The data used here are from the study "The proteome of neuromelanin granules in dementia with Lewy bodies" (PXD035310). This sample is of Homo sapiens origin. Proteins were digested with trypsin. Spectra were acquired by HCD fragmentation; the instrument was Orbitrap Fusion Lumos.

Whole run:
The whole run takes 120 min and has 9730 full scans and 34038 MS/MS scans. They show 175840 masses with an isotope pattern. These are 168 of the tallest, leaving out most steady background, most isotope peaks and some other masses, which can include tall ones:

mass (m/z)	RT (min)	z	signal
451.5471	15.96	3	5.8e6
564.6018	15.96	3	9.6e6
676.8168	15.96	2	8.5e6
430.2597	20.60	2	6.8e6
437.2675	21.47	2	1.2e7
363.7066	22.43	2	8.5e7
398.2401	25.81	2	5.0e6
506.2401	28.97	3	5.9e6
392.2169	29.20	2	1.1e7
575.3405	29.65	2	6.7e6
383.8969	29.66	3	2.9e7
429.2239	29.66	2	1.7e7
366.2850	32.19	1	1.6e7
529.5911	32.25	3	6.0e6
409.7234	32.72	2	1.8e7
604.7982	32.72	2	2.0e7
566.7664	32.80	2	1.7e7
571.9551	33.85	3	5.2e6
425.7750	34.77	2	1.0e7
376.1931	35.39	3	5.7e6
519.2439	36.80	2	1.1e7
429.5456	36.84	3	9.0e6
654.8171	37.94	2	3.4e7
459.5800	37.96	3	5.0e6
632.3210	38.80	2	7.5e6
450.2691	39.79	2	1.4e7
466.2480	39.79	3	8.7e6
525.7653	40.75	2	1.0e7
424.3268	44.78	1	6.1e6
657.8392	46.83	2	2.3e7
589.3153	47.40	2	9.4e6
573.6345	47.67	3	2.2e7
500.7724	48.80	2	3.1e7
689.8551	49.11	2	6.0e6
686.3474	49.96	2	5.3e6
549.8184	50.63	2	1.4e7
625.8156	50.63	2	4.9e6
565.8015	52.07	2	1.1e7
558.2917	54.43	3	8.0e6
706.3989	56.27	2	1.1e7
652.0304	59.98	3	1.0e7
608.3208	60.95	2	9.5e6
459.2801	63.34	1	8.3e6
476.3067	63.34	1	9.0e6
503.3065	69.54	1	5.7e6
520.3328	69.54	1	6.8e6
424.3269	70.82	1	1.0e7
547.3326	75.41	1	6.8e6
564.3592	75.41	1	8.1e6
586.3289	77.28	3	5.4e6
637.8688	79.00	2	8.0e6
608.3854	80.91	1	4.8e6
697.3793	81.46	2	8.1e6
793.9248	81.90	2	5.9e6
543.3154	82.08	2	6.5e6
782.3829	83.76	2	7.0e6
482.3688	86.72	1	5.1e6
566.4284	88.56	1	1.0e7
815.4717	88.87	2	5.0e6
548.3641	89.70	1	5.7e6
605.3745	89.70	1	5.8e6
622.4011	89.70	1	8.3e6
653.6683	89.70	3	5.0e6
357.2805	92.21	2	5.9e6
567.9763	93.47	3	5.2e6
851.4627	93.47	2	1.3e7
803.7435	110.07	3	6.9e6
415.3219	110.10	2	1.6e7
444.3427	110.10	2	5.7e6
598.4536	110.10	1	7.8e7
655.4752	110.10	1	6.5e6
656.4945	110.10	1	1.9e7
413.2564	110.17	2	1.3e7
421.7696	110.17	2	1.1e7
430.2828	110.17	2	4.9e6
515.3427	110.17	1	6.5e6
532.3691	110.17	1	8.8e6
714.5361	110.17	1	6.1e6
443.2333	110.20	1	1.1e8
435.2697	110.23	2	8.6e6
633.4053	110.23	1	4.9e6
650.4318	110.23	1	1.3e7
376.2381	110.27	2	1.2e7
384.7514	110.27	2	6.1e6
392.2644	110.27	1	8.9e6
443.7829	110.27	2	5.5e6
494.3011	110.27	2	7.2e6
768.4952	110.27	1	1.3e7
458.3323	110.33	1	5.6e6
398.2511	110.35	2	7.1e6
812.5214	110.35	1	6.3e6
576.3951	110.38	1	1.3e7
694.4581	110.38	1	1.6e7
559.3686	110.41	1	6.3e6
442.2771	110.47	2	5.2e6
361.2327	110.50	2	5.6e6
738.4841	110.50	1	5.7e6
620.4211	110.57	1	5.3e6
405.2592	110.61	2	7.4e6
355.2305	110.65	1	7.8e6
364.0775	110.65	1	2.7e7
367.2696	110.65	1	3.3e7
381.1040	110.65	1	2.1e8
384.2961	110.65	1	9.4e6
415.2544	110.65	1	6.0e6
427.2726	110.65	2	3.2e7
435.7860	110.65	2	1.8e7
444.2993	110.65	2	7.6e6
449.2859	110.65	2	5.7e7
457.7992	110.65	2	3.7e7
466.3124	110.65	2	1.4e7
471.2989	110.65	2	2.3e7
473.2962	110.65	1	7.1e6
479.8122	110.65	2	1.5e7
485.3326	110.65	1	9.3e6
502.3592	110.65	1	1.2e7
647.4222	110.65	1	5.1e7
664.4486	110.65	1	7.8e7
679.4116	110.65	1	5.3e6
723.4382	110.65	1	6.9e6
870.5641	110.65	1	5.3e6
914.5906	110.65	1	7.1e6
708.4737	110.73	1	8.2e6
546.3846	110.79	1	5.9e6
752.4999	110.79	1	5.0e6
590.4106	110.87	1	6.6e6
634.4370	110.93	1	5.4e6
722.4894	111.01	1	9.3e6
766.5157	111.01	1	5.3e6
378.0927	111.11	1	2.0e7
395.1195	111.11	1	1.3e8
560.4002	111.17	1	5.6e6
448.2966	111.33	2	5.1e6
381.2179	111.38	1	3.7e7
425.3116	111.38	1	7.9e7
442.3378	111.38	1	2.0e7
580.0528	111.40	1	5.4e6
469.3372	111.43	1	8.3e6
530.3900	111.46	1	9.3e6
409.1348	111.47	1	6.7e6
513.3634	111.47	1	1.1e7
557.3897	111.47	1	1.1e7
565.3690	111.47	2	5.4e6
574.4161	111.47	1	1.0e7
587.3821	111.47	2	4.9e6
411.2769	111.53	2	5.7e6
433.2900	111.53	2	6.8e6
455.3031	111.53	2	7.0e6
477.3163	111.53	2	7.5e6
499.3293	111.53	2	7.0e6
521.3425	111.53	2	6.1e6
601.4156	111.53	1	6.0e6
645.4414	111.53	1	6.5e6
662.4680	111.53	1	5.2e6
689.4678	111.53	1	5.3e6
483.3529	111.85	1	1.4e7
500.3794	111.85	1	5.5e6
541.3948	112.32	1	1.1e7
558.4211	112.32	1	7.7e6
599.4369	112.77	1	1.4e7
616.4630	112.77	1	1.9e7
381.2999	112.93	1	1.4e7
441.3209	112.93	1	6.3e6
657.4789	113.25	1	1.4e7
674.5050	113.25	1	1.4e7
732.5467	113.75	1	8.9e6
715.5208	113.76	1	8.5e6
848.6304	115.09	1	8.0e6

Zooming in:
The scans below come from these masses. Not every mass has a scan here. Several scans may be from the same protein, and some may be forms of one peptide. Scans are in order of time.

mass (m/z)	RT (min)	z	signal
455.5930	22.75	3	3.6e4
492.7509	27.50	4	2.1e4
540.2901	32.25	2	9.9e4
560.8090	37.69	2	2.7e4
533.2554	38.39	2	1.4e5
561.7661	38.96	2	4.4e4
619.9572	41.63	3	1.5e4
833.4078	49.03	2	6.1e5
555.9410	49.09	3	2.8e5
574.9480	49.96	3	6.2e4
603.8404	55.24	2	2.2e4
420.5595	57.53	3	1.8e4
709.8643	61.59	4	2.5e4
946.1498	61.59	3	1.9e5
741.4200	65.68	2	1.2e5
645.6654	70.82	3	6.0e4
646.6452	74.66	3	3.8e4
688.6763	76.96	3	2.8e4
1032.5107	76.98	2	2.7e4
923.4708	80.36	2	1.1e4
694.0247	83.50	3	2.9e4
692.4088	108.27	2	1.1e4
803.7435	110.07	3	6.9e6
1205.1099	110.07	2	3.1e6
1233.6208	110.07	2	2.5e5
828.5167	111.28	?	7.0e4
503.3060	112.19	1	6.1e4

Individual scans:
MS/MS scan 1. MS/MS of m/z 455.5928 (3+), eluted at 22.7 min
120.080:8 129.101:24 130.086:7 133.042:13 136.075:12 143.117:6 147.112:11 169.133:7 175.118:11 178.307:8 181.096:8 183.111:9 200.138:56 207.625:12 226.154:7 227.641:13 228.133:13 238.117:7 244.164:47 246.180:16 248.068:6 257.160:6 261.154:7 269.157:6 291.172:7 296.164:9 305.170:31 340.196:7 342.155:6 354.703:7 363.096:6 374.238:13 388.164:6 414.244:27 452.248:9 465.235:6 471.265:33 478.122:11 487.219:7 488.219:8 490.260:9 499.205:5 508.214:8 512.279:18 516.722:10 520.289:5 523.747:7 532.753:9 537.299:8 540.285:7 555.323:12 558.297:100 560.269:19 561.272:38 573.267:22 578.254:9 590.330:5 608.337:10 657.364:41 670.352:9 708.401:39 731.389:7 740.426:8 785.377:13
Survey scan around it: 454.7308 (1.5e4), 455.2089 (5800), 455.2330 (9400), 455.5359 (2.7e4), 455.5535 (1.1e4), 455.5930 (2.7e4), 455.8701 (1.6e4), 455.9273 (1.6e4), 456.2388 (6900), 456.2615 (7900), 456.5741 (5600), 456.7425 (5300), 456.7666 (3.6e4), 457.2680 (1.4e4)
Interpretation: [Carbamidomethyl]-AKPSAPVVSGPAAR
P(correct): 20%
Next best: AK[Carbamidomethyl]PSAPVVSGPAAR - 15%
The peaks do not settle the modification site.
Source protein: Tyrosine-protein phosphatase non-receptor type substrate 1 (SIRPA, P78324) (or a close relative), if the peptide is right
What each peak is, assuming the first:
175.118	y(1)
414.244	y(4)
207.625	y(4)^2+
471.265	y(5)
558.297	y(6)
657.364	y(7)
257.160	b(2)
512.279	b(5)
305.170	b(6)^2+
708.401	b(7)
354.703	b(7)^2+
540.285	y(6)-18
120.080	b(2)-18^2+
296.164	b(6)-18^2+
452.248	internal PSAPV
537.299	internal PVVSGP

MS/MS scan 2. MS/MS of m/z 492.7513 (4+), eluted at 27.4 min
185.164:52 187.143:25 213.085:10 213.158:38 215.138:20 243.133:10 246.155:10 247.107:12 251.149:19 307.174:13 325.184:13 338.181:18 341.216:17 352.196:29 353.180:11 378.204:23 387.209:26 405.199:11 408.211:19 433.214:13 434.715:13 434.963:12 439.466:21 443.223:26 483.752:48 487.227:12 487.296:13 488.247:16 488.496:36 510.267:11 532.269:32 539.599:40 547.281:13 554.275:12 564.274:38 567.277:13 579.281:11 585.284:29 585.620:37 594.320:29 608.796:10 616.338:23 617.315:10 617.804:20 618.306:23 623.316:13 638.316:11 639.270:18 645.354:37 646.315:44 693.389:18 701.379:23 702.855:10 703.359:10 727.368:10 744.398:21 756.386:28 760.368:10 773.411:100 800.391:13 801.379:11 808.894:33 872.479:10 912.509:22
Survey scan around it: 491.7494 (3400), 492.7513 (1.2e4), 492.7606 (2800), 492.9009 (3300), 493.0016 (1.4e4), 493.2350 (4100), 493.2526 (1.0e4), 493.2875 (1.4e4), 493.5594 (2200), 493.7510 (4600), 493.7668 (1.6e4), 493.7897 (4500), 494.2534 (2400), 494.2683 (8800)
Interpretation: TLHPDLGTDKDK[Carbamidomethyl]EQWK
P(correct): 10%
Next best: TLHPDLGTDK[Carbamidomethyl]DKEQWK - 10%; TLHPDLGTD[Carbamidomethyl]KDKEQWK - 5%; TLHPDLGTDKD[Carbamidomethyl]KEQWK - 5%
The peaks do not settle the modification site.
Source protein: L-lactate dehydrogenase A chain (LDHA, P00338), if the peptide is right
What each peak is, assuming the first:
567.277	y(8)^2+
617.804	y(9)^2+
646.315	y(10)^2+
702.855	y(11)^2+
760.368	y(12)^2+
808.894	y(13)^2+
539.599	y(13)^3+
585.284	y(14)^3+
215.138	b(2)
352.196	b(3)
564.274	b(5)
608.796	y(9)-18^2+
187.143	a(2)
488.247	precursor-18^4+
488.496	precursor-17^4+
443.223	internal K[Carbamidomethyl]EQ
585.620	y(14)^3+ isotope
618.306	y(9)^2+ isotope
703.359	y(11)^2+ isotope

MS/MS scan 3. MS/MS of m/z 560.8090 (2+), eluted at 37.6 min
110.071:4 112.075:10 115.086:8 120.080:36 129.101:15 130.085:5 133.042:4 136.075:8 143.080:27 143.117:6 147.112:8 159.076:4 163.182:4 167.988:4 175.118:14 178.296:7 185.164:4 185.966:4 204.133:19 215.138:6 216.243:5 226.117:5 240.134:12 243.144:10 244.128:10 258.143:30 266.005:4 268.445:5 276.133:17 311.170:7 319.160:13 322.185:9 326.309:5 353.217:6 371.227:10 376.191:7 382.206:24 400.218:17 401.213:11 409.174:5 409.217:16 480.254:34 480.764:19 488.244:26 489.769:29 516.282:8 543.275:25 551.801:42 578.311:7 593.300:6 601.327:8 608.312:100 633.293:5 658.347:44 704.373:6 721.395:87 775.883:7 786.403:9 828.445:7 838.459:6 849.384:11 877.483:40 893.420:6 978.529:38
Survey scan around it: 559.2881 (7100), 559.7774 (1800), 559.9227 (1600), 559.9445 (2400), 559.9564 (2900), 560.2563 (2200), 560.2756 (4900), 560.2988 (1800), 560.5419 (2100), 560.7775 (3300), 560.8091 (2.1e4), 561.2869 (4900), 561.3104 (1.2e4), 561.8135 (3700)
Interpretation: AATK[Formyl]IQASFR
P(correct): 90%
Next best: n/a
Source protein: Neuromodulin (GAP43, P17677)
What each peak is:
175.118	y(1)
322.185	y(2)
409.217	y(3)
480.254	y(4)
608.312	y(5)
721.395	y(6)
877.483	y(7)
978.529	y(8)
489.769	y(8)^2+
143.080	b(2)
244.128	b(3)
400.218	b(4)
704.373	y(6)-17
480.764	y(8)-18^2+
516.282	y(9)-18^2+
226.117	b(3)-18
382.206	b(4)-18
115.086	a(2)
551.801	precursor-18^2+
159.076	internal AS
240.134	internal TK[Formyl]-18
258.143	internal TK[Formyl]
353.217	internal TK[Formyl]I-18
371.227	internal TK[Formyl]I
120.080	F immonium

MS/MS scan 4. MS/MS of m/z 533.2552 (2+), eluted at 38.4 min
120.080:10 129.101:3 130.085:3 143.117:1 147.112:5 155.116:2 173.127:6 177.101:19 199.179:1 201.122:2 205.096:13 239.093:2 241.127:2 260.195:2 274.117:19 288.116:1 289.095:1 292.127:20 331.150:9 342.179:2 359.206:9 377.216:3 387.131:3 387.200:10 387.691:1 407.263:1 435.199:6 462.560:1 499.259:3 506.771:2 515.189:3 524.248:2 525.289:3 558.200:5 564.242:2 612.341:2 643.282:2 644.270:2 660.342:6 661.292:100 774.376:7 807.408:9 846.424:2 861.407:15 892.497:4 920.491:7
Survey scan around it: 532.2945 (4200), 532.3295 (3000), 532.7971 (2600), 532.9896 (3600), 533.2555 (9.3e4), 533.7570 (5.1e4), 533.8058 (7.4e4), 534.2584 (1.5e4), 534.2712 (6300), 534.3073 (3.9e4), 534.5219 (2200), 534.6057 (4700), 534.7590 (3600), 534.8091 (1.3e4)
Interpretation: GFSIPEC[Carbamidomethyl]QK
P(correct): 99%
Next best: n/a
Source protein: Citrate synthase, mitochondrial (CS, O75390)
What each peak is:
147.112	y(1)
435.199	y(3)
564.242	y(4)
661.292	y(5)
331.150	y(5)^2+
774.376	y(6)
387.691	y(6)^2+
861.407	y(7)
205.096	b(2)
292.127	b(3)
129.101	y(1)-18
130.085	y(1)-17
643.282	y(5)-18
644.270	y(5)-17
274.117	b(3)-18
387.200	b(4)-18
177.101	a(2)
524.248	precursor-18^2+
173.127	internal SI-28
201.122	internal SI
289.095	internal C[Carbamidomethyl]Q
387.131	internal PEC[Carbamidomethyl]
515.189	internal PEC[Carbamidomethyl]Q
120.080	F immonium

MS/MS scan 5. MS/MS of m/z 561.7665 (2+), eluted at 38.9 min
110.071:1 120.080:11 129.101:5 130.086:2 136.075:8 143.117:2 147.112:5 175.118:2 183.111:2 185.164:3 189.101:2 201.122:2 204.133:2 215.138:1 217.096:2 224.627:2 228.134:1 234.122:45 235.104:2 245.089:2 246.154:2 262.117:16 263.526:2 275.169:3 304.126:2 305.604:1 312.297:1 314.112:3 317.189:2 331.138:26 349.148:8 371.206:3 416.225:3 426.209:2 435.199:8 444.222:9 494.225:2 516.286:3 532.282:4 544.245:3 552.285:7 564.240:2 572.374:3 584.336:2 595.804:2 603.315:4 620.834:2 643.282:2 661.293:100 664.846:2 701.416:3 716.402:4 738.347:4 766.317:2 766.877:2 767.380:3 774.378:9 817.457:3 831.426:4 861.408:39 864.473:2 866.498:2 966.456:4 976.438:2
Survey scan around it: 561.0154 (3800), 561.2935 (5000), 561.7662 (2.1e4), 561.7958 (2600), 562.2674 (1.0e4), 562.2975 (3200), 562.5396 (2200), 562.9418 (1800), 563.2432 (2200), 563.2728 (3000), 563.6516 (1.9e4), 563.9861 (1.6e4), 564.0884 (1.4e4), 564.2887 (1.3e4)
Relative to scan 4, this peptide measures about 57.02 Da heavier. Recurring here: that scan's y(1), y(3), y(4), y(5), y(6) and y(7). Shifted by that mass: that scan's b(2) to 262.117, b(3) to 349.148.
Interpretation: [Carbamidomethyl]-GFSIPEC[Carbamidomethyl]QK
P(correct): 60%
Next best: n/a
Source protein: Citrate synthase, mitochondrial (CS, O75390), if the peptide is right
What each peak is:
147.112	y(1)
275.169	y(2)
435.199	y(3)
564.240	y(4)
661.293	y(5)
774.378	y(6)
861.408	y(7)
262.117	b(2)
349.148	b(3)
129.101	y(1)-18
130.086	y(1)-17
643.282	y(5)-18
331.138	b(3)-18
444.222	b(4)-18
234.122	a(2)
183.111	internal SI-18
201.122	internal SI
217.096	internal FS-18
235.104	internal FS
120.080	F immonium

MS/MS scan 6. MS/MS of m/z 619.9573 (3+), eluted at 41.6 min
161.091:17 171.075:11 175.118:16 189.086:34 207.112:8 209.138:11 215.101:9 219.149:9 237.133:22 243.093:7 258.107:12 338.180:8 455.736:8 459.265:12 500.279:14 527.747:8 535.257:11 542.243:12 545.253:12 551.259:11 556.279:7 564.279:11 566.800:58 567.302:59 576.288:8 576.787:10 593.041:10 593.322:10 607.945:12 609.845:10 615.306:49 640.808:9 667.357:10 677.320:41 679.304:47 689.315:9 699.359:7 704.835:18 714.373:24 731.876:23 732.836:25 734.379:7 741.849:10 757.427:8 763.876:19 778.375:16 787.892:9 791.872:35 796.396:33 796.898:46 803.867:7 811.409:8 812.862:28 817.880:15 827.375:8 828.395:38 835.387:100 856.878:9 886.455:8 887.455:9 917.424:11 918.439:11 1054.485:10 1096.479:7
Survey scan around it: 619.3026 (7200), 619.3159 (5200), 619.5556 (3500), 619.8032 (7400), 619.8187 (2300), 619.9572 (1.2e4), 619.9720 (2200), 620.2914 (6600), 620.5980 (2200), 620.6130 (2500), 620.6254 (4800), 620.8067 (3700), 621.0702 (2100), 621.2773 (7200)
Interpretation: STSTQGLEHDLDDVNAR
P(correct): 99%
Next best: n/a
Source protein: Dystonin (DST, Q03001)
What each peak is:
175.118	y(1)
459.265	y(4)
689.315	y(6)
917.424	y(8)
1054.485	y(9)
527.747	y(9)^2+
677.320	y(12)^2+
791.872	y(14)^2+
835.387	y(15)^2+
189.086	b(2)
556.279	y(5)-18
732.836	y(13)-17^2+
171.075	b(2)-18
258.107	b(3)-18
161.091	a(2)

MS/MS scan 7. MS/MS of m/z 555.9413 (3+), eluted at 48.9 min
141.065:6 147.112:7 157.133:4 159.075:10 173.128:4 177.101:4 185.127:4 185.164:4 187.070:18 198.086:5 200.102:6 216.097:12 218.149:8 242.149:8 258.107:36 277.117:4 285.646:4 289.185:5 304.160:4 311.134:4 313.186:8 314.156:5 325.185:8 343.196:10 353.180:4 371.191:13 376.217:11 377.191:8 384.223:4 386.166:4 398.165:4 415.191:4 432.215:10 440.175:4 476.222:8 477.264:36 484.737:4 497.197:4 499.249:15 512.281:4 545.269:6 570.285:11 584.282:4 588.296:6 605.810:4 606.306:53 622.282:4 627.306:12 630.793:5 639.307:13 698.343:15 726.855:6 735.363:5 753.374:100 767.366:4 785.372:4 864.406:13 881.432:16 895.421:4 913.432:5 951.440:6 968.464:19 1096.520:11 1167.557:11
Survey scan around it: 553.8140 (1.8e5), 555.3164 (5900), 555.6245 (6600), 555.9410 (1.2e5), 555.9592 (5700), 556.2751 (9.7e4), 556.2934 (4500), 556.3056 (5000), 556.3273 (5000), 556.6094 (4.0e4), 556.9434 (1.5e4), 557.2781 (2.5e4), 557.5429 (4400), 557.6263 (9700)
Interpretation: ADALQAGASQFETSAAK
P(correct): 99%
Next best: n/a
Source protein: Vesicle-associated membrane protein 2 (VAMP2, P63027) (or a close relative)
What each peak is:
147.112	y(1)
218.149	y(2)
289.185	y(3)
376.217	y(4)
477.264	y(5)
606.306	y(6)
753.374	y(7)
377.191	y(7)^2+
881.432	y(8)
968.464	y(9)
484.737	y(9)^2+
1096.520	y(11)
1167.557	y(12)
584.282	y(12)^2+
187.070	b(2)
258.107	b(3)
371.191	b(4)
499.249	b(5)
570.285	b(6)
627.306	b(7)
698.343	b(8)
785.372	b(9)
913.432	b(10)
588.296	y(6)-18
735.363	y(7)-18
864.406	y(8)-17
432.215	y(8)-18^2+
951.440	y(9)-17
476.222	y(9)-17^2+
639.307	y(13)-18^2+
353.180	b(4)-18
767.366	b(9)-18
895.421	b(10)-18
159.075	a(2)
343.196	a(4)
157.133	internal AL-28
185.127	internal AL
198.086	internal SQ-18
200.102	internal QA
216.097	internal SQ
242.149	internal LQ
277.117	internal FE
313.186	internal ALQ
384.223	internal ALQA

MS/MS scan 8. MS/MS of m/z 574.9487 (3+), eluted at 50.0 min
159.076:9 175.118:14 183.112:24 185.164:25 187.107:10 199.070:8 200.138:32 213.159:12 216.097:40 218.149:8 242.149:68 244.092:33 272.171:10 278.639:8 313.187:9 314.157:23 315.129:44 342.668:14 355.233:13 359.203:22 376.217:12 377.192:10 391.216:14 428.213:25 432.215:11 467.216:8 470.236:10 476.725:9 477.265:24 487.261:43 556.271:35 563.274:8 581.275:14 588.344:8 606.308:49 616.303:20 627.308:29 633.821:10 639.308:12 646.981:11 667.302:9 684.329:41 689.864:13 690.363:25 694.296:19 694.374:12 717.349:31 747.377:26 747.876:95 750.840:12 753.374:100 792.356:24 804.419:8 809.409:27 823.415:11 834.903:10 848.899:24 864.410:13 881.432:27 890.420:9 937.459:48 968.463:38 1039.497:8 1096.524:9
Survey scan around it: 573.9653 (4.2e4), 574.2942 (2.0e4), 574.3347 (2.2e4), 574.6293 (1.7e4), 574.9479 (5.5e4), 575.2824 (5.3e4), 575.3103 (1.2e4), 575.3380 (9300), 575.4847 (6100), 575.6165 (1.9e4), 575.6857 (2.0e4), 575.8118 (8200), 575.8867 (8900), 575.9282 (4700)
Relative to scan 7, the neutral mass is about 57.02 Da heavier. The peaks in common include that scan's y(4), y(5), y(6), y(7), y(7)^2+, y(8), y(9) and y(11). Shifted by that mass: scan 7's b(2) to 244.092, b(3) to 315.129, b(4) to 428.213, b(5) to 556.271, b(6) to 627.308.
Interpretation: [Carbamidomethyl]-ADALQAGASQFETSAAK
P(correct): 65%
Next best: AD[Carbamidomethyl]ALQAGASQFETSAAK - 5%
The peaks do not settle the modification site.
Source protein: Vesicle-associated membrane protein 2 (VAMP2, P63027) (or a close relative), if the peptide is right
What each peak is, assuming the first:
218.149	y(2)
376.217	y(4)
477.265	y(5)
606.308	y(6)
753.374	y(7)
377.192	y(7)^2+
881.432	y(8)
968.463	y(9)
1039.497	y(10)
1096.524	y(11)
470.236	y(14)^3+
244.092	b(2)
315.129	b(3)
428.213	b(4)
556.271	b(5)
627.308	b(6)
684.329	b(7)
200.138	y(2)-18
864.410	y(8)-17
432.215	y(8)-18^2+
639.308	y(13)-18^2+
667.302	b(7)-17
216.097	a(2)
159.076	internal AS
242.149	internal LQ
313.187	internal ALQ

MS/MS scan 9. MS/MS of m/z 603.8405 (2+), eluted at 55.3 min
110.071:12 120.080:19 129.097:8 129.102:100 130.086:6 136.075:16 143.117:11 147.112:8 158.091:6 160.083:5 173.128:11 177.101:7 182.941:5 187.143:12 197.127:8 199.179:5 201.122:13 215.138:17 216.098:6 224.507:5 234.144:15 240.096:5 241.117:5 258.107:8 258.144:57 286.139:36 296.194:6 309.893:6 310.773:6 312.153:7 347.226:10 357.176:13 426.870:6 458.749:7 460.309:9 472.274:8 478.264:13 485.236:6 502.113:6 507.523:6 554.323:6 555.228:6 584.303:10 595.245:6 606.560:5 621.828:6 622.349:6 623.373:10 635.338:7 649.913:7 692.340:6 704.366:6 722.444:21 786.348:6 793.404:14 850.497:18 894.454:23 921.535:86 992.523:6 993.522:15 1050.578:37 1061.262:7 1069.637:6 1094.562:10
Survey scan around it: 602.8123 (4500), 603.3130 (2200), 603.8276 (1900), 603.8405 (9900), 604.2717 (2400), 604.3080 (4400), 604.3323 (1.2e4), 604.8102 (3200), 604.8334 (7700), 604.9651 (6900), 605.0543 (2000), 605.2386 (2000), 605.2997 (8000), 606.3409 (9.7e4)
Interpretation: [Carbamidomethyl]-VEAQVYILSK
P(correct): 85%
Next best: n/a
Source protein: Elongation factor Tu, mitochondrial (TUFM, P49411)
What each peak is:
147.112	y(1)
234.144	y(2)
347.226	y(3)
460.309	y(4)
623.373	y(5)
722.444	y(6)
850.497	y(7)
921.535	y(8)
1050.578	y(9)
286.139	b(2)
357.176	b(3)
485.236	b(4)
584.303	b(5)
130.086	y(1)-17
129.102	a(1)
258.144	a(2)
173.128	internal LS-28
201.122	internal LS
136.075	Y immonium

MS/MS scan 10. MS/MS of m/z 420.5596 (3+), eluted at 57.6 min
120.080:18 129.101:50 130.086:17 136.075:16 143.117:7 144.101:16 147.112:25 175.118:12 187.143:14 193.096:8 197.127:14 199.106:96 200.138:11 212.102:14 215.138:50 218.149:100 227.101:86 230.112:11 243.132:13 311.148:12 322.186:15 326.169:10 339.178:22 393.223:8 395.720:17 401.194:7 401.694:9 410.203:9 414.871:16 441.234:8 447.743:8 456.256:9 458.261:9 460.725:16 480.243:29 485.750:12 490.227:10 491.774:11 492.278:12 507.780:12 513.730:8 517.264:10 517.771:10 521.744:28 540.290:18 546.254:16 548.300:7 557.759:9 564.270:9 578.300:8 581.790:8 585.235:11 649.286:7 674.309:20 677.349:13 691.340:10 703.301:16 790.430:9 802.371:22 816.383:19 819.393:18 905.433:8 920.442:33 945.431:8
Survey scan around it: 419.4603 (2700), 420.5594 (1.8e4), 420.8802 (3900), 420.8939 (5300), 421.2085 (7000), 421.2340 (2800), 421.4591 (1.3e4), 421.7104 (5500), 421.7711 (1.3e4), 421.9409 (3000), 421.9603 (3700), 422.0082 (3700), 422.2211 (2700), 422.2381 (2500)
Interpretation: NNQLLHFAFR
P(correct): 90%
Next best: n/a
Source protein: Protein rogdi homolog (ROGDI, Q9GZN7)
What each peak is:
175.118	y(1)
322.186	y(2)
393.223	y(3)
540.290	y(4)
677.349	y(5)
339.178	y(5)^2+
790.430	y(6)
395.720	y(6)^2+
507.780	y(8)-17^2+
120.080	F immonium

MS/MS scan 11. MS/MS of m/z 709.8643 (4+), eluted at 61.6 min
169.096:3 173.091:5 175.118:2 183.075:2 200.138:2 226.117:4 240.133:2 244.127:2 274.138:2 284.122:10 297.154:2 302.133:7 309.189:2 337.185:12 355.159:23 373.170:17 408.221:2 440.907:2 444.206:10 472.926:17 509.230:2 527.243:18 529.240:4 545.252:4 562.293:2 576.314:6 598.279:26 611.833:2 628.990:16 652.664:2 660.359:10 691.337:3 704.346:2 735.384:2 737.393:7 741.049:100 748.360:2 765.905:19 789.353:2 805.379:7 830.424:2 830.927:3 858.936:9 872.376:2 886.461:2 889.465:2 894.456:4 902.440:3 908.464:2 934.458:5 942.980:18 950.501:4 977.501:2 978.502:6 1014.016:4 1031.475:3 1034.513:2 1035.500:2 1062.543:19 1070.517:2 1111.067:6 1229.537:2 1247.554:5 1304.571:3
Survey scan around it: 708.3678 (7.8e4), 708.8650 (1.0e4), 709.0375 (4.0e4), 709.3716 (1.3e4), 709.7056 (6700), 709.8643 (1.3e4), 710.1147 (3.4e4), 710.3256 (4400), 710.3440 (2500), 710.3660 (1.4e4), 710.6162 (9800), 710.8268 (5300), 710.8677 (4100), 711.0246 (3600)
Interpretation: [Acetyl]-SATAATAPPAAPAGEGGPPAPPPNLTSNRR
P(correct): 99%
Next best: n/a
Source protein: Vesicle-associated membrane protein 2 (VAMP2, P63027)
What each peak is:
175.118	y(1)
576.314	y(10)^2+
611.833	y(11)^2+
408.221	y(11)^3+
660.359	y(12)^2+
472.926	y(13)^3+
737.393	y(14)^2+
765.905	y(15)^2+
830.424	y(16)^2+
858.936	y(17)^2+
894.456	y(18)^2+
942.980	y(19)^2+
628.990	y(19)^3+
978.502	y(20)^2+
652.664	y(20)^3+
1014.016	y(21)^2+
1062.543	y(22)^2+
1111.067	y(23)^2+
741.049	y(23)^3+
302.133	b(3)
373.170	b(4)
444.206	b(5)
545.252	b(6)
183.075	b(2)-18
284.122	b(3)-18
355.159	b(4)-18
527.243	b(6)-18
598.279	b(7)-18
934.458	b(11)-18
173.091	a(2)
274.138	a(3)
169.096	internal AP
226.117	internal PAG
240.133	internal PAA
244.127	internal ATA
297.154	internal APAG
337.185	internal APPA
830.927	y(16)^2+ isotope

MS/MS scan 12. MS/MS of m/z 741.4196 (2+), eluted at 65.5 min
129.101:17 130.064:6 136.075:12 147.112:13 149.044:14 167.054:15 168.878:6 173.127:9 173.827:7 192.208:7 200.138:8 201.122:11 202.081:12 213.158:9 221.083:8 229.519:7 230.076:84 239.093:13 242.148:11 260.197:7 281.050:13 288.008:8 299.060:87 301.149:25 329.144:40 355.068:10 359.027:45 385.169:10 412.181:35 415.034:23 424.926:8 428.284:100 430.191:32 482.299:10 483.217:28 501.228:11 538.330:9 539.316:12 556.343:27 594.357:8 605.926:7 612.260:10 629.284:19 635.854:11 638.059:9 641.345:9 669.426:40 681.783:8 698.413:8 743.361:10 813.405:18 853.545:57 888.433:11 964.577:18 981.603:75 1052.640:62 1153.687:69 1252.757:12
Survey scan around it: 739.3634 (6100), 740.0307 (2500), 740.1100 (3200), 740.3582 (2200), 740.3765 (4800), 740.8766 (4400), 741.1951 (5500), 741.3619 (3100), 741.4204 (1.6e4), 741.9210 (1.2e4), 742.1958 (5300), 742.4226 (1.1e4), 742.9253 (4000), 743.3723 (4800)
Interpretation: [Carbamidomethyl]-GDVTAQIALQPALK
P(correct): 70%
Next best: n/a
Source protein: Superoxide dismutase [Mn], mitochondrial (SOD2, P04179), if the peptide is right
What each peak is:
147.112	y(1)
260.197	y(2)
428.284	y(4)
556.343	y(5)
669.426	y(6)
853.545	y(8)
981.603	y(9)
1052.640	y(10)
1153.687	y(11)
1252.757	y(12)
230.076	b(2)
329.144	b(3)
430.191	b(4)
501.228	b(5)
629.284	b(6)
813.405	b(8)
129.101	y(1)-18
539.316	y(5)-17
964.577	y(9)-17
412.181	b(4)-18
483.217	b(5)-18
612.260	b(6)-17
202.081	a(2)
301.149	a(3)
173.127	internal VT-28
201.122	internal VT
242.148	internal QI

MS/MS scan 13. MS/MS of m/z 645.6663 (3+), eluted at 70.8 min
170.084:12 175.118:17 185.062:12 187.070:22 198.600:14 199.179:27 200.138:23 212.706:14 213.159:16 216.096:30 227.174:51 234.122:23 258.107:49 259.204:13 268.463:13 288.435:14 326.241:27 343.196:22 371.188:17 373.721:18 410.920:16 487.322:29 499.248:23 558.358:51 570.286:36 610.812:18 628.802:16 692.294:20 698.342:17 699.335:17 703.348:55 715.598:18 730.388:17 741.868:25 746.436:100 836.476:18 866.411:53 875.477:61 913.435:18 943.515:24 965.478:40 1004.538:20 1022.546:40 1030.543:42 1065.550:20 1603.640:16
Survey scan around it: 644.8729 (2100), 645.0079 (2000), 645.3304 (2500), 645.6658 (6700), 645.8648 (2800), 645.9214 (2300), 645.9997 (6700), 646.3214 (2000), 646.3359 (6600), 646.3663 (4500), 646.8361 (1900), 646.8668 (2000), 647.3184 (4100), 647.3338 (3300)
Relative to scan 7, the neutral mass is about 269.18 Da heavier. Shared peaks include that scan's b(2), b(3), b(4), b(5), b(6), b(8) and b(10). Shifted by that mass: that scan's y(2) to 487.322 (y(4) here), y(3) to 558.358 (y(5) here), y(5) to 746.436 (y(7) here), y(6) to 875.477 (y(8) here), y(7) to 1022.546 (y(9) here).
Interpretation: ADALQAGASQFETSAAK[Formyl]LK
P(correct): 80%
Next best: ADALQAGASQFETSAAKLK[Formyl] - 10%
The peaks do not settle the modification site.
Source protein: Vesicle-associated membrane protein 2 (VAMP2, P63027) (or a close relative)
What each peak is, assuming the first:
487.322	y(4)
558.358	y(5)
746.436	y(7)
373.721	y(7)^2+
875.477	y(8)
1022.546	y(9)
187.070	b(2)
258.107	b(3)
371.188	b(4)
499.248	b(5)
570.286	b(6)
698.342	b(8)
913.435	b(10)
1004.538	y(9)-18
610.812	y(11)-17^2+
343.196	a(4)
216.096	internal SQ

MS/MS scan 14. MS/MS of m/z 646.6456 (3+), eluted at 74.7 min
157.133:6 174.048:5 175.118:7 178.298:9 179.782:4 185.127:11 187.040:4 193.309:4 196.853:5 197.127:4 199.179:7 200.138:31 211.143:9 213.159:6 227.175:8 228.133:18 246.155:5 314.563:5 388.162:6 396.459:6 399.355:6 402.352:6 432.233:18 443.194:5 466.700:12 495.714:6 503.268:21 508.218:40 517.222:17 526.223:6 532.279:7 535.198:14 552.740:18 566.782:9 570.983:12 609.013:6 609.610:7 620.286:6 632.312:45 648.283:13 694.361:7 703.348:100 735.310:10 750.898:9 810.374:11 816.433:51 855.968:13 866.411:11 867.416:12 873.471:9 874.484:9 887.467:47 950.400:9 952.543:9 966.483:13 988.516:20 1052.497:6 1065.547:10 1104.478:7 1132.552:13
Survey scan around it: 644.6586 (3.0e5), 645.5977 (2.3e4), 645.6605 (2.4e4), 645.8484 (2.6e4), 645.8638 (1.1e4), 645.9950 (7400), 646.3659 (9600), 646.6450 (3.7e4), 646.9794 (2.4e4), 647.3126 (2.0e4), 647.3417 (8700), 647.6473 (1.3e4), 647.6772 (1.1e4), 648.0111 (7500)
Interpretation: [Carbamidomethyl]-AVC[Carbamidomethyl]M[Oxidation]LSNTTAIAEAWAR
P(correct): 70%
Next best: n/a
Source protein: Tubulin alpha-1A chain (TUBA1A, Q71U36) (or a close relative), if the peptide is right
What each peak is:
175.118	y(1)
246.155	y(2)
432.233	y(3)
503.268	y(4)
632.312	y(5)
703.348	y(6)
816.433	y(7)
887.467	y(8)
988.516	y(9)
228.133	b(2)
388.162	b(3)
535.198	b(4)
648.283	b(5)
735.310	b(6)
950.400	b(8)
1104.478	b(10)-18
200.138	a(2)
620.286	a(5)
157.133	internal AI-28
185.127	internal AI

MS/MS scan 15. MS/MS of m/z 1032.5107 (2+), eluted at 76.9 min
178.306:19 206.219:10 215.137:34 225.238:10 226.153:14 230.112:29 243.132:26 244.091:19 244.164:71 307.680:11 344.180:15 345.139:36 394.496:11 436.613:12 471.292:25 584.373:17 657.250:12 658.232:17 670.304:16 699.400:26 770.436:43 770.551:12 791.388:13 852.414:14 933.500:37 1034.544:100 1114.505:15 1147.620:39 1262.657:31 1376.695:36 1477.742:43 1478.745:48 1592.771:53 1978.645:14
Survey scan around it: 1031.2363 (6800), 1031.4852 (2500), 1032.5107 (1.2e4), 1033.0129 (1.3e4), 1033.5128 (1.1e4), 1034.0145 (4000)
Interpretation: EITQDTNDITYADLNLPK
P(correct): 99%
Next best: n/a
Source protein: Tyrosine-protein phosphatase non-receptor type substrate 1 (SIRPA, P78324)
What each peak is:
244.164	y(2)
471.292	y(4)
584.373	y(5)
699.400	y(6)
770.436	y(7)
933.500	y(8)
1034.544	y(9)
1147.620	y(10)
1262.657	y(11)
1376.695	y(12)
1477.742	y(13)
1592.771	y(14)
243.132	b(2)
344.180	b(3)
226.153	y(2)-18
670.304	b(6)-18
215.137	a(2)
230.112	internal TQ
244.091	internal QD
345.139	internal TQD
1478.745	y(13) isotope

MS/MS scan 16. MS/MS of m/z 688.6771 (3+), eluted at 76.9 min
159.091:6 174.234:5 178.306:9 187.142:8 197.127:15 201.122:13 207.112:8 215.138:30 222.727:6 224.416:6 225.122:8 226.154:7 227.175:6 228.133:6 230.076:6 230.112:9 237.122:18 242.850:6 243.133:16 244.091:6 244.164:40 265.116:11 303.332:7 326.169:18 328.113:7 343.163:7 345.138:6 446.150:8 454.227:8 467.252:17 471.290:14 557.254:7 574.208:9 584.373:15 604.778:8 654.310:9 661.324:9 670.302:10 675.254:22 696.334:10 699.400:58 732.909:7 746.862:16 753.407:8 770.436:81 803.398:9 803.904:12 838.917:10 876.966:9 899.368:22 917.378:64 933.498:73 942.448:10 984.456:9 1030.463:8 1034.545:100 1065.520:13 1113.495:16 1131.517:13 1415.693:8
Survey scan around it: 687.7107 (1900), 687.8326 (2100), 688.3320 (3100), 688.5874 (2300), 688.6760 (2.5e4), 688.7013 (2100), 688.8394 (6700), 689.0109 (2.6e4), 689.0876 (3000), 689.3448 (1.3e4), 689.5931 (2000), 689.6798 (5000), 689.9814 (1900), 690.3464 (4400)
Same neutral mass as scan 15, in a different charge state and at about the same time. Shared peaks include scan 15's b(2), y(2), y(4), y(5), y(6), y(7), y(8) and y(9).
Interpretation: EITQDTNDITYADLNLPK
P(correct): 99%
Next best: n/a
Source protein: Tyrosine-protein phosphatase non-receptor type substrate 1 (SIRPA, P78324)
What each peak is:
244.164	y(2)
471.290	y(4)
584.373	y(5)
699.400	y(6)
770.436	y(7)
933.498	y(8)
467.252	y(8)^2+
1034.545	y(9)
243.133	b(2)
917.378	b(8)
1030.463	b(9)
1131.517	b(10)
226.154	y(2)-18
753.407	y(7)-17
225.122	b(2)-18
326.169	b(3)-18
454.227	b(4)-18
670.302	b(6)-18
899.368	b(8)-18
1113.495	b(10)-18
215.138	a(2)
228.133	internal LN
230.076	internal ND
230.112	internal TQ
237.122	internal TY-28
244.091	internal QD
265.116	internal TY
345.138	internal TQD
446.150	internal DTND

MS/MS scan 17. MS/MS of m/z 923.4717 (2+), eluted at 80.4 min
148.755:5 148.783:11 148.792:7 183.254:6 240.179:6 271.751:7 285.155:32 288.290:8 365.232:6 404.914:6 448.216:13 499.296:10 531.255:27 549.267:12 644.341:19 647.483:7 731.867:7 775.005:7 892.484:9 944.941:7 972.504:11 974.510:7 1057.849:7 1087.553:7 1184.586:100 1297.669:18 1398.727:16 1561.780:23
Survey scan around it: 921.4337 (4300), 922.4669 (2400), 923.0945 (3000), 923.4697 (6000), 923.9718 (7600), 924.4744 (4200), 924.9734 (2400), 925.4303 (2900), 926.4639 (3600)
Interpretation: [Carbamidomethyl]-VQYTLPDGSTLDVGPAR
P(correct): 40%
Next best: n/a
Source protein: Beta-centractin (ACTR1B, P42025), if the peptide is right
What each peak is:
499.296	y(5)
972.504	y(10)
1184.586	y(12)
1297.669	y(13)
1398.727	y(14)
1561.780	y(15)
285.155	b(2)
448.216	b(3)
549.267	b(4)
531.255	b(4)-18
644.341	b(5)-18

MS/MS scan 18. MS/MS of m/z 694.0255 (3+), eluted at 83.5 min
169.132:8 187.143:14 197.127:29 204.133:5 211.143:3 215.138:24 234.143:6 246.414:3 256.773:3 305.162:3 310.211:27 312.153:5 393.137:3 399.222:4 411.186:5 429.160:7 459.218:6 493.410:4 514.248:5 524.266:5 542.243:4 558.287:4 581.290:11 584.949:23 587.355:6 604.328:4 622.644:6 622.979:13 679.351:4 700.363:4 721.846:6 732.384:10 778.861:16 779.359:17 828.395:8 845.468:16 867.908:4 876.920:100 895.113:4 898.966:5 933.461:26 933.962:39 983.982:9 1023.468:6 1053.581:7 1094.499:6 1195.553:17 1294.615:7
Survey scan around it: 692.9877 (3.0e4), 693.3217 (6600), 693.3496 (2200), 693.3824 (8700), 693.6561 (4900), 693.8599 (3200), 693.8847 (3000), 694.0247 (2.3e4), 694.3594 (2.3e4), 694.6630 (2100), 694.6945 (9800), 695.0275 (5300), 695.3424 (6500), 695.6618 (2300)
Interpretation: ITLPVDFVTADKFDENAK[Carbamidomethyl]
P(correct): 30%
Next best: ITLPVDFVTADK[Carbamidomethyl]FDENAK - 10%; ITLPVDFVTADKFD[Carbamidomethyl]ENAK - 10%; ITLPVDFVTAD[Carbamidomethyl]KFDENAK - 10%
The peaks do not settle the modification site.
Source protein: Phosphoglycerate kinase 1 (PGK1, P00558), if the peptide is right
What each peak is, assuming the first:
204.133	y(1)
1023.468	y(8)
1094.499	y(9)
1195.553	y(10)
1294.615	y(11)
778.861	y(13)^2+
828.395	y(14)^2+
876.920	y(15)^2+
584.949	y(15)^3+
933.461	y(16)^2+
622.644	y(16)^3+
983.982	y(17)^2+
215.138	b(2)
867.908	y(15)-18^2+
197.127	b(2)-18
310.211	b(3)-18
187.143	a(2)
211.143	internal LP
312.153	internal PVD
459.218	internal PVDF
558.287	internal PVDFV
622.979	y(16)^3+ isotope
779.359	y(13)^2+ isotope
933.962	y(16)^2+ isotope

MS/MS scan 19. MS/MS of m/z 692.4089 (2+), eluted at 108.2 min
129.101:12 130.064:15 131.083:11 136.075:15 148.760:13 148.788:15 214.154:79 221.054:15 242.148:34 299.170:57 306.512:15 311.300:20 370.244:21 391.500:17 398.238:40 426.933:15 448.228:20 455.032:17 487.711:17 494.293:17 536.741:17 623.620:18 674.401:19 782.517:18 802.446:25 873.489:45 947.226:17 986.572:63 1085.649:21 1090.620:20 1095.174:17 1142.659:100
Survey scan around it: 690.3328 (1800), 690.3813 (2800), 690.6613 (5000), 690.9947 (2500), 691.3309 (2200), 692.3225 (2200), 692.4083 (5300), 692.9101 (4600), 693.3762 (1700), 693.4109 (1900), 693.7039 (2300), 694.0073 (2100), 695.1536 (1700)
Interpretation: [Carbamidomethyl]-ALGVLAQLIWSR
P(correct): 70%
Next best: n/a
Source protein: Citrate synthase, mitochondrial (CS, O75390), if the peptide is right
What each peak is:
448.228	y(3)
674.401	y(5)
802.446	y(6)
873.489	y(7)
986.572	y(8)
1085.649	y(9)
1142.659	y(10)
242.148	b(2)
299.170	b(3)
398.238	b(4)
214.154	a(2)
370.244	a(4)

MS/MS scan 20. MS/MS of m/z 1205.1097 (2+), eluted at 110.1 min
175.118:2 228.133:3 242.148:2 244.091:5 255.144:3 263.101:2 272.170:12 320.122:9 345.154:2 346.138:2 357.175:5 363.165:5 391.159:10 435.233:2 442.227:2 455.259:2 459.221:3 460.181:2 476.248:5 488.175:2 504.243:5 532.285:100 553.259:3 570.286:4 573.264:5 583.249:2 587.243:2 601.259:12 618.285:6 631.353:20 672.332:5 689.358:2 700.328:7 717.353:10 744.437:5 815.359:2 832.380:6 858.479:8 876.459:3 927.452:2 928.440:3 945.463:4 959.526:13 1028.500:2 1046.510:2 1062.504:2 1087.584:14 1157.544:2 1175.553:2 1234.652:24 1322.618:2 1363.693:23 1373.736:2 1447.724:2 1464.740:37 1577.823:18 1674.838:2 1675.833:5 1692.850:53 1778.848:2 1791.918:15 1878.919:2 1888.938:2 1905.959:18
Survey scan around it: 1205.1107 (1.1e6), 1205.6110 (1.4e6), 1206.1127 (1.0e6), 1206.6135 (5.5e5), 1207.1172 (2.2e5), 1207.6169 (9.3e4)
Interpretation: FDGALNVDLTEFQTNLVPYPR
P(correct): 99%
Next best: n/a
Source protein: Tubulin alpha-1A chain (TUBA1A, Q71U36) (or a close relative)
What each peak is:
175.118	y(1)
272.170	y(2)
435.233	y(3)
532.285	y(4)
631.353	y(5)
744.437	y(6)
858.479	y(7)
959.526	y(8)
1087.584	y(9)
1234.652	y(10)
1363.693	y(11)
1464.740	y(12)
1577.823	y(13)
1692.850	y(14)
1791.918	y(15)
1905.959	y(16)
263.101	b(2)
320.122	b(3)
391.159	b(4)
504.243	b(5)
618.285	b(6)
717.353	b(7)
832.380	b(8)
945.463	b(9)
1046.510	b(10)
1175.553	b(11)
1322.618	b(12)
1778.848	b(16)
255.144	y(2)-17
1447.724	y(12)-17
1674.838	y(14)-18
1675.833	y(14)-17
1888.938	y(16)-17
601.259	b(6)-17
700.328	b(7)-17
815.359	b(8)-17
927.452	b(9)-18
928.440	b(9)-17
1028.500	b(10)-18
1157.544	b(11)-18
363.165	a(4)
476.248	a(5)
689.358	a(7)
228.133	internal LN
242.148	internal GAL
244.091	internal DGA
357.175	internal DGAL
442.227	internal LNVD

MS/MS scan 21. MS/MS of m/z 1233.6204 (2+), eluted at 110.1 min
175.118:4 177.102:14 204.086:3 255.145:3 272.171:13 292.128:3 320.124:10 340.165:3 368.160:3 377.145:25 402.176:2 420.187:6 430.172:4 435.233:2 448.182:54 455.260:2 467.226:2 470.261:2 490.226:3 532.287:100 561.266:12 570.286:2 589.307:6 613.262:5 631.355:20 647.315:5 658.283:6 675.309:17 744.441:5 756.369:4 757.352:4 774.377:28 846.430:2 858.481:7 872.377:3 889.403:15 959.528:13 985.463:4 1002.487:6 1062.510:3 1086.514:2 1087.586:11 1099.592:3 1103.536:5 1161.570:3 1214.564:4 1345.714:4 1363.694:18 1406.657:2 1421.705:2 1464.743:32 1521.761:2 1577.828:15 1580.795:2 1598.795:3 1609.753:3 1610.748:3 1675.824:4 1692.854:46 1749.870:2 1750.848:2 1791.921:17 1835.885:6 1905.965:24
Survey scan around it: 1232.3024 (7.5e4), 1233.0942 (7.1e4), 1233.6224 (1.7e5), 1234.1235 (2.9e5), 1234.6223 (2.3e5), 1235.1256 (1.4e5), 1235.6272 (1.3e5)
Interpretation: FD[Carbamidomethyl]GALNVDLTEFQTNLVPYPR
P(correct): 40%
Next best: [Carbamidomethyl]-FDGALNVDLTEFQTNLVPYPR - 20%
The peaks do not settle the modification site.
Source protein: Tubulin alpha-1A chain (TUBA1A, Q71U36) (or a close relative), if the peptide is right
What each peak is, assuming the first:
175.118	y(1)
272.171	y(2)
435.233	y(3)
532.287	y(4)
631.355	y(5)
744.441	y(6)
858.481	y(7)
959.528	y(8)
1087.586	y(9)
1363.694	y(11)
1464.743	y(12)
1577.828	y(13)
1692.854	y(14)
1791.921	y(15)
1905.965	y(16)
320.124	b(2)
377.145	b(3)
448.182	b(4)
561.266	b(5)
675.309	b(6)
774.377	b(7)
889.403	b(8)
1002.487	b(9)
1103.536	b(10)
1835.885	b(16)
255.145	y(2)-17
1675.824	y(14)-17
430.172	b(4)-18
658.283	b(6)-17
756.369	b(7)-18
757.352	b(7)-17
872.377	b(8)-17
985.463	b(9)-17
1086.514	b(10)-17
1214.564	b(11)-18
292.128	a(2)
420.187	a(4)
647.315	a(6)

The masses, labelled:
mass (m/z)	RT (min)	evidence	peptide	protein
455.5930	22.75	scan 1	[Carbamidomethyl]-AKPSAPVVSGPAAR (only a guess)	SIRPA (or a close relative), if the peptide is right
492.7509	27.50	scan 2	TLHPDLGTDKDK[Carbamidomethyl]EQWK (only a guess)	LDHA, if the peptide is right
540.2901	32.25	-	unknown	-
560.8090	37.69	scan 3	AATK[Formyl]IQASFR	GAP43
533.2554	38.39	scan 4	GFSIPEC[Carbamidomethyl]QK	CS
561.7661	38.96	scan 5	[Carbamidomethyl]-GFSIPEC[Carbamidomethyl]QK (uncertain)	CS, if the peptide is right
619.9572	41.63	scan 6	STSTQGLEHDLDDVNAR	DST
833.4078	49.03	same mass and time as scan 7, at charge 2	ADALQAGASQFETSAAK	VAMP2 (or a close relative)
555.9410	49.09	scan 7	ADALQAGASQFETSAAK	VAMP2 (or a close relative)
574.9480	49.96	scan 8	[Carbamidomethyl]-ADALQAGASQFETSAAK (uncertain)	VAMP2 (or a close relative), if the peptide is right
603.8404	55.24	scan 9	[Carbamidomethyl]-VEAQVYILSK	TUFM
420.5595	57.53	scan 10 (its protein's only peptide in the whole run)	NNQLLHFAFR	ROGDI (rests on one peptide)
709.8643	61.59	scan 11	[Acetyl]-SATAATAPPAAPAGEGGPPAPPPNLTSNRR	VAMP2
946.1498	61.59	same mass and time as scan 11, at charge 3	[Acetyl]-SATAATAPPAAPAGEGGPPAPPPNLTSNRR	VAMP2
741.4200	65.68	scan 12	[Carbamidomethyl]-GDVTAQIALQPALK (uncertain)	SOD2, if the peptide is right
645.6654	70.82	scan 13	ADALQAGASQFETSAAK[Formyl]LK (site uncertain)	VAMP2 (or a close relative)
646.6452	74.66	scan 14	[Carbamidomethyl]-AVC[Carbamidomethyl]M[Oxidation]LSNTTAIAEAWAR (uncertain)	TUBA1A (or a close relative), if the peptide is right
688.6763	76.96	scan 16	EITQDTNDITYADLNLPK	SIRPA
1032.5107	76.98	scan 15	EITQDTNDITYADLNLPK	SIRPA
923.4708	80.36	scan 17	[Carbamidomethyl]-VQYTLPDGSTLDVGPAR (only a guess)	ACTR1B, if the peptide is right
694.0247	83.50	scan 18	ITLPVDFVTADKFDENAK[Carbamidomethyl] (only a guess)	PGK1, if the peptide is right
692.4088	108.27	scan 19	[Carbamidomethyl]-ALGVLAQLIWSR (uncertain)	CS, if the peptide is right
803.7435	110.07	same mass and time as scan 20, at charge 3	FDGALNVDLTEFQTNLVPYPR	TUBA1A (or a close relative)
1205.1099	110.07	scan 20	FDGALNVDLTEFQTNLVPYPR	TUBA1A (or a close relative)
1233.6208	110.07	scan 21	FD[Carbamidomethyl]GALNVDLTEFQTNLVPYPR (only a guess)	TUBA1A (or a close relative), if the peptide is right
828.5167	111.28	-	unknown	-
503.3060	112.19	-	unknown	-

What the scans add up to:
- Scans 7, 11 and 13: 3 peptides of Vesicle-associated membrane protein 2 (VAMP2, P63027). These scans cover residues 2-31 and 67-85 of its 116 residues. 2 of the peptides could also come from a close relative. Scan 8 may belong here too.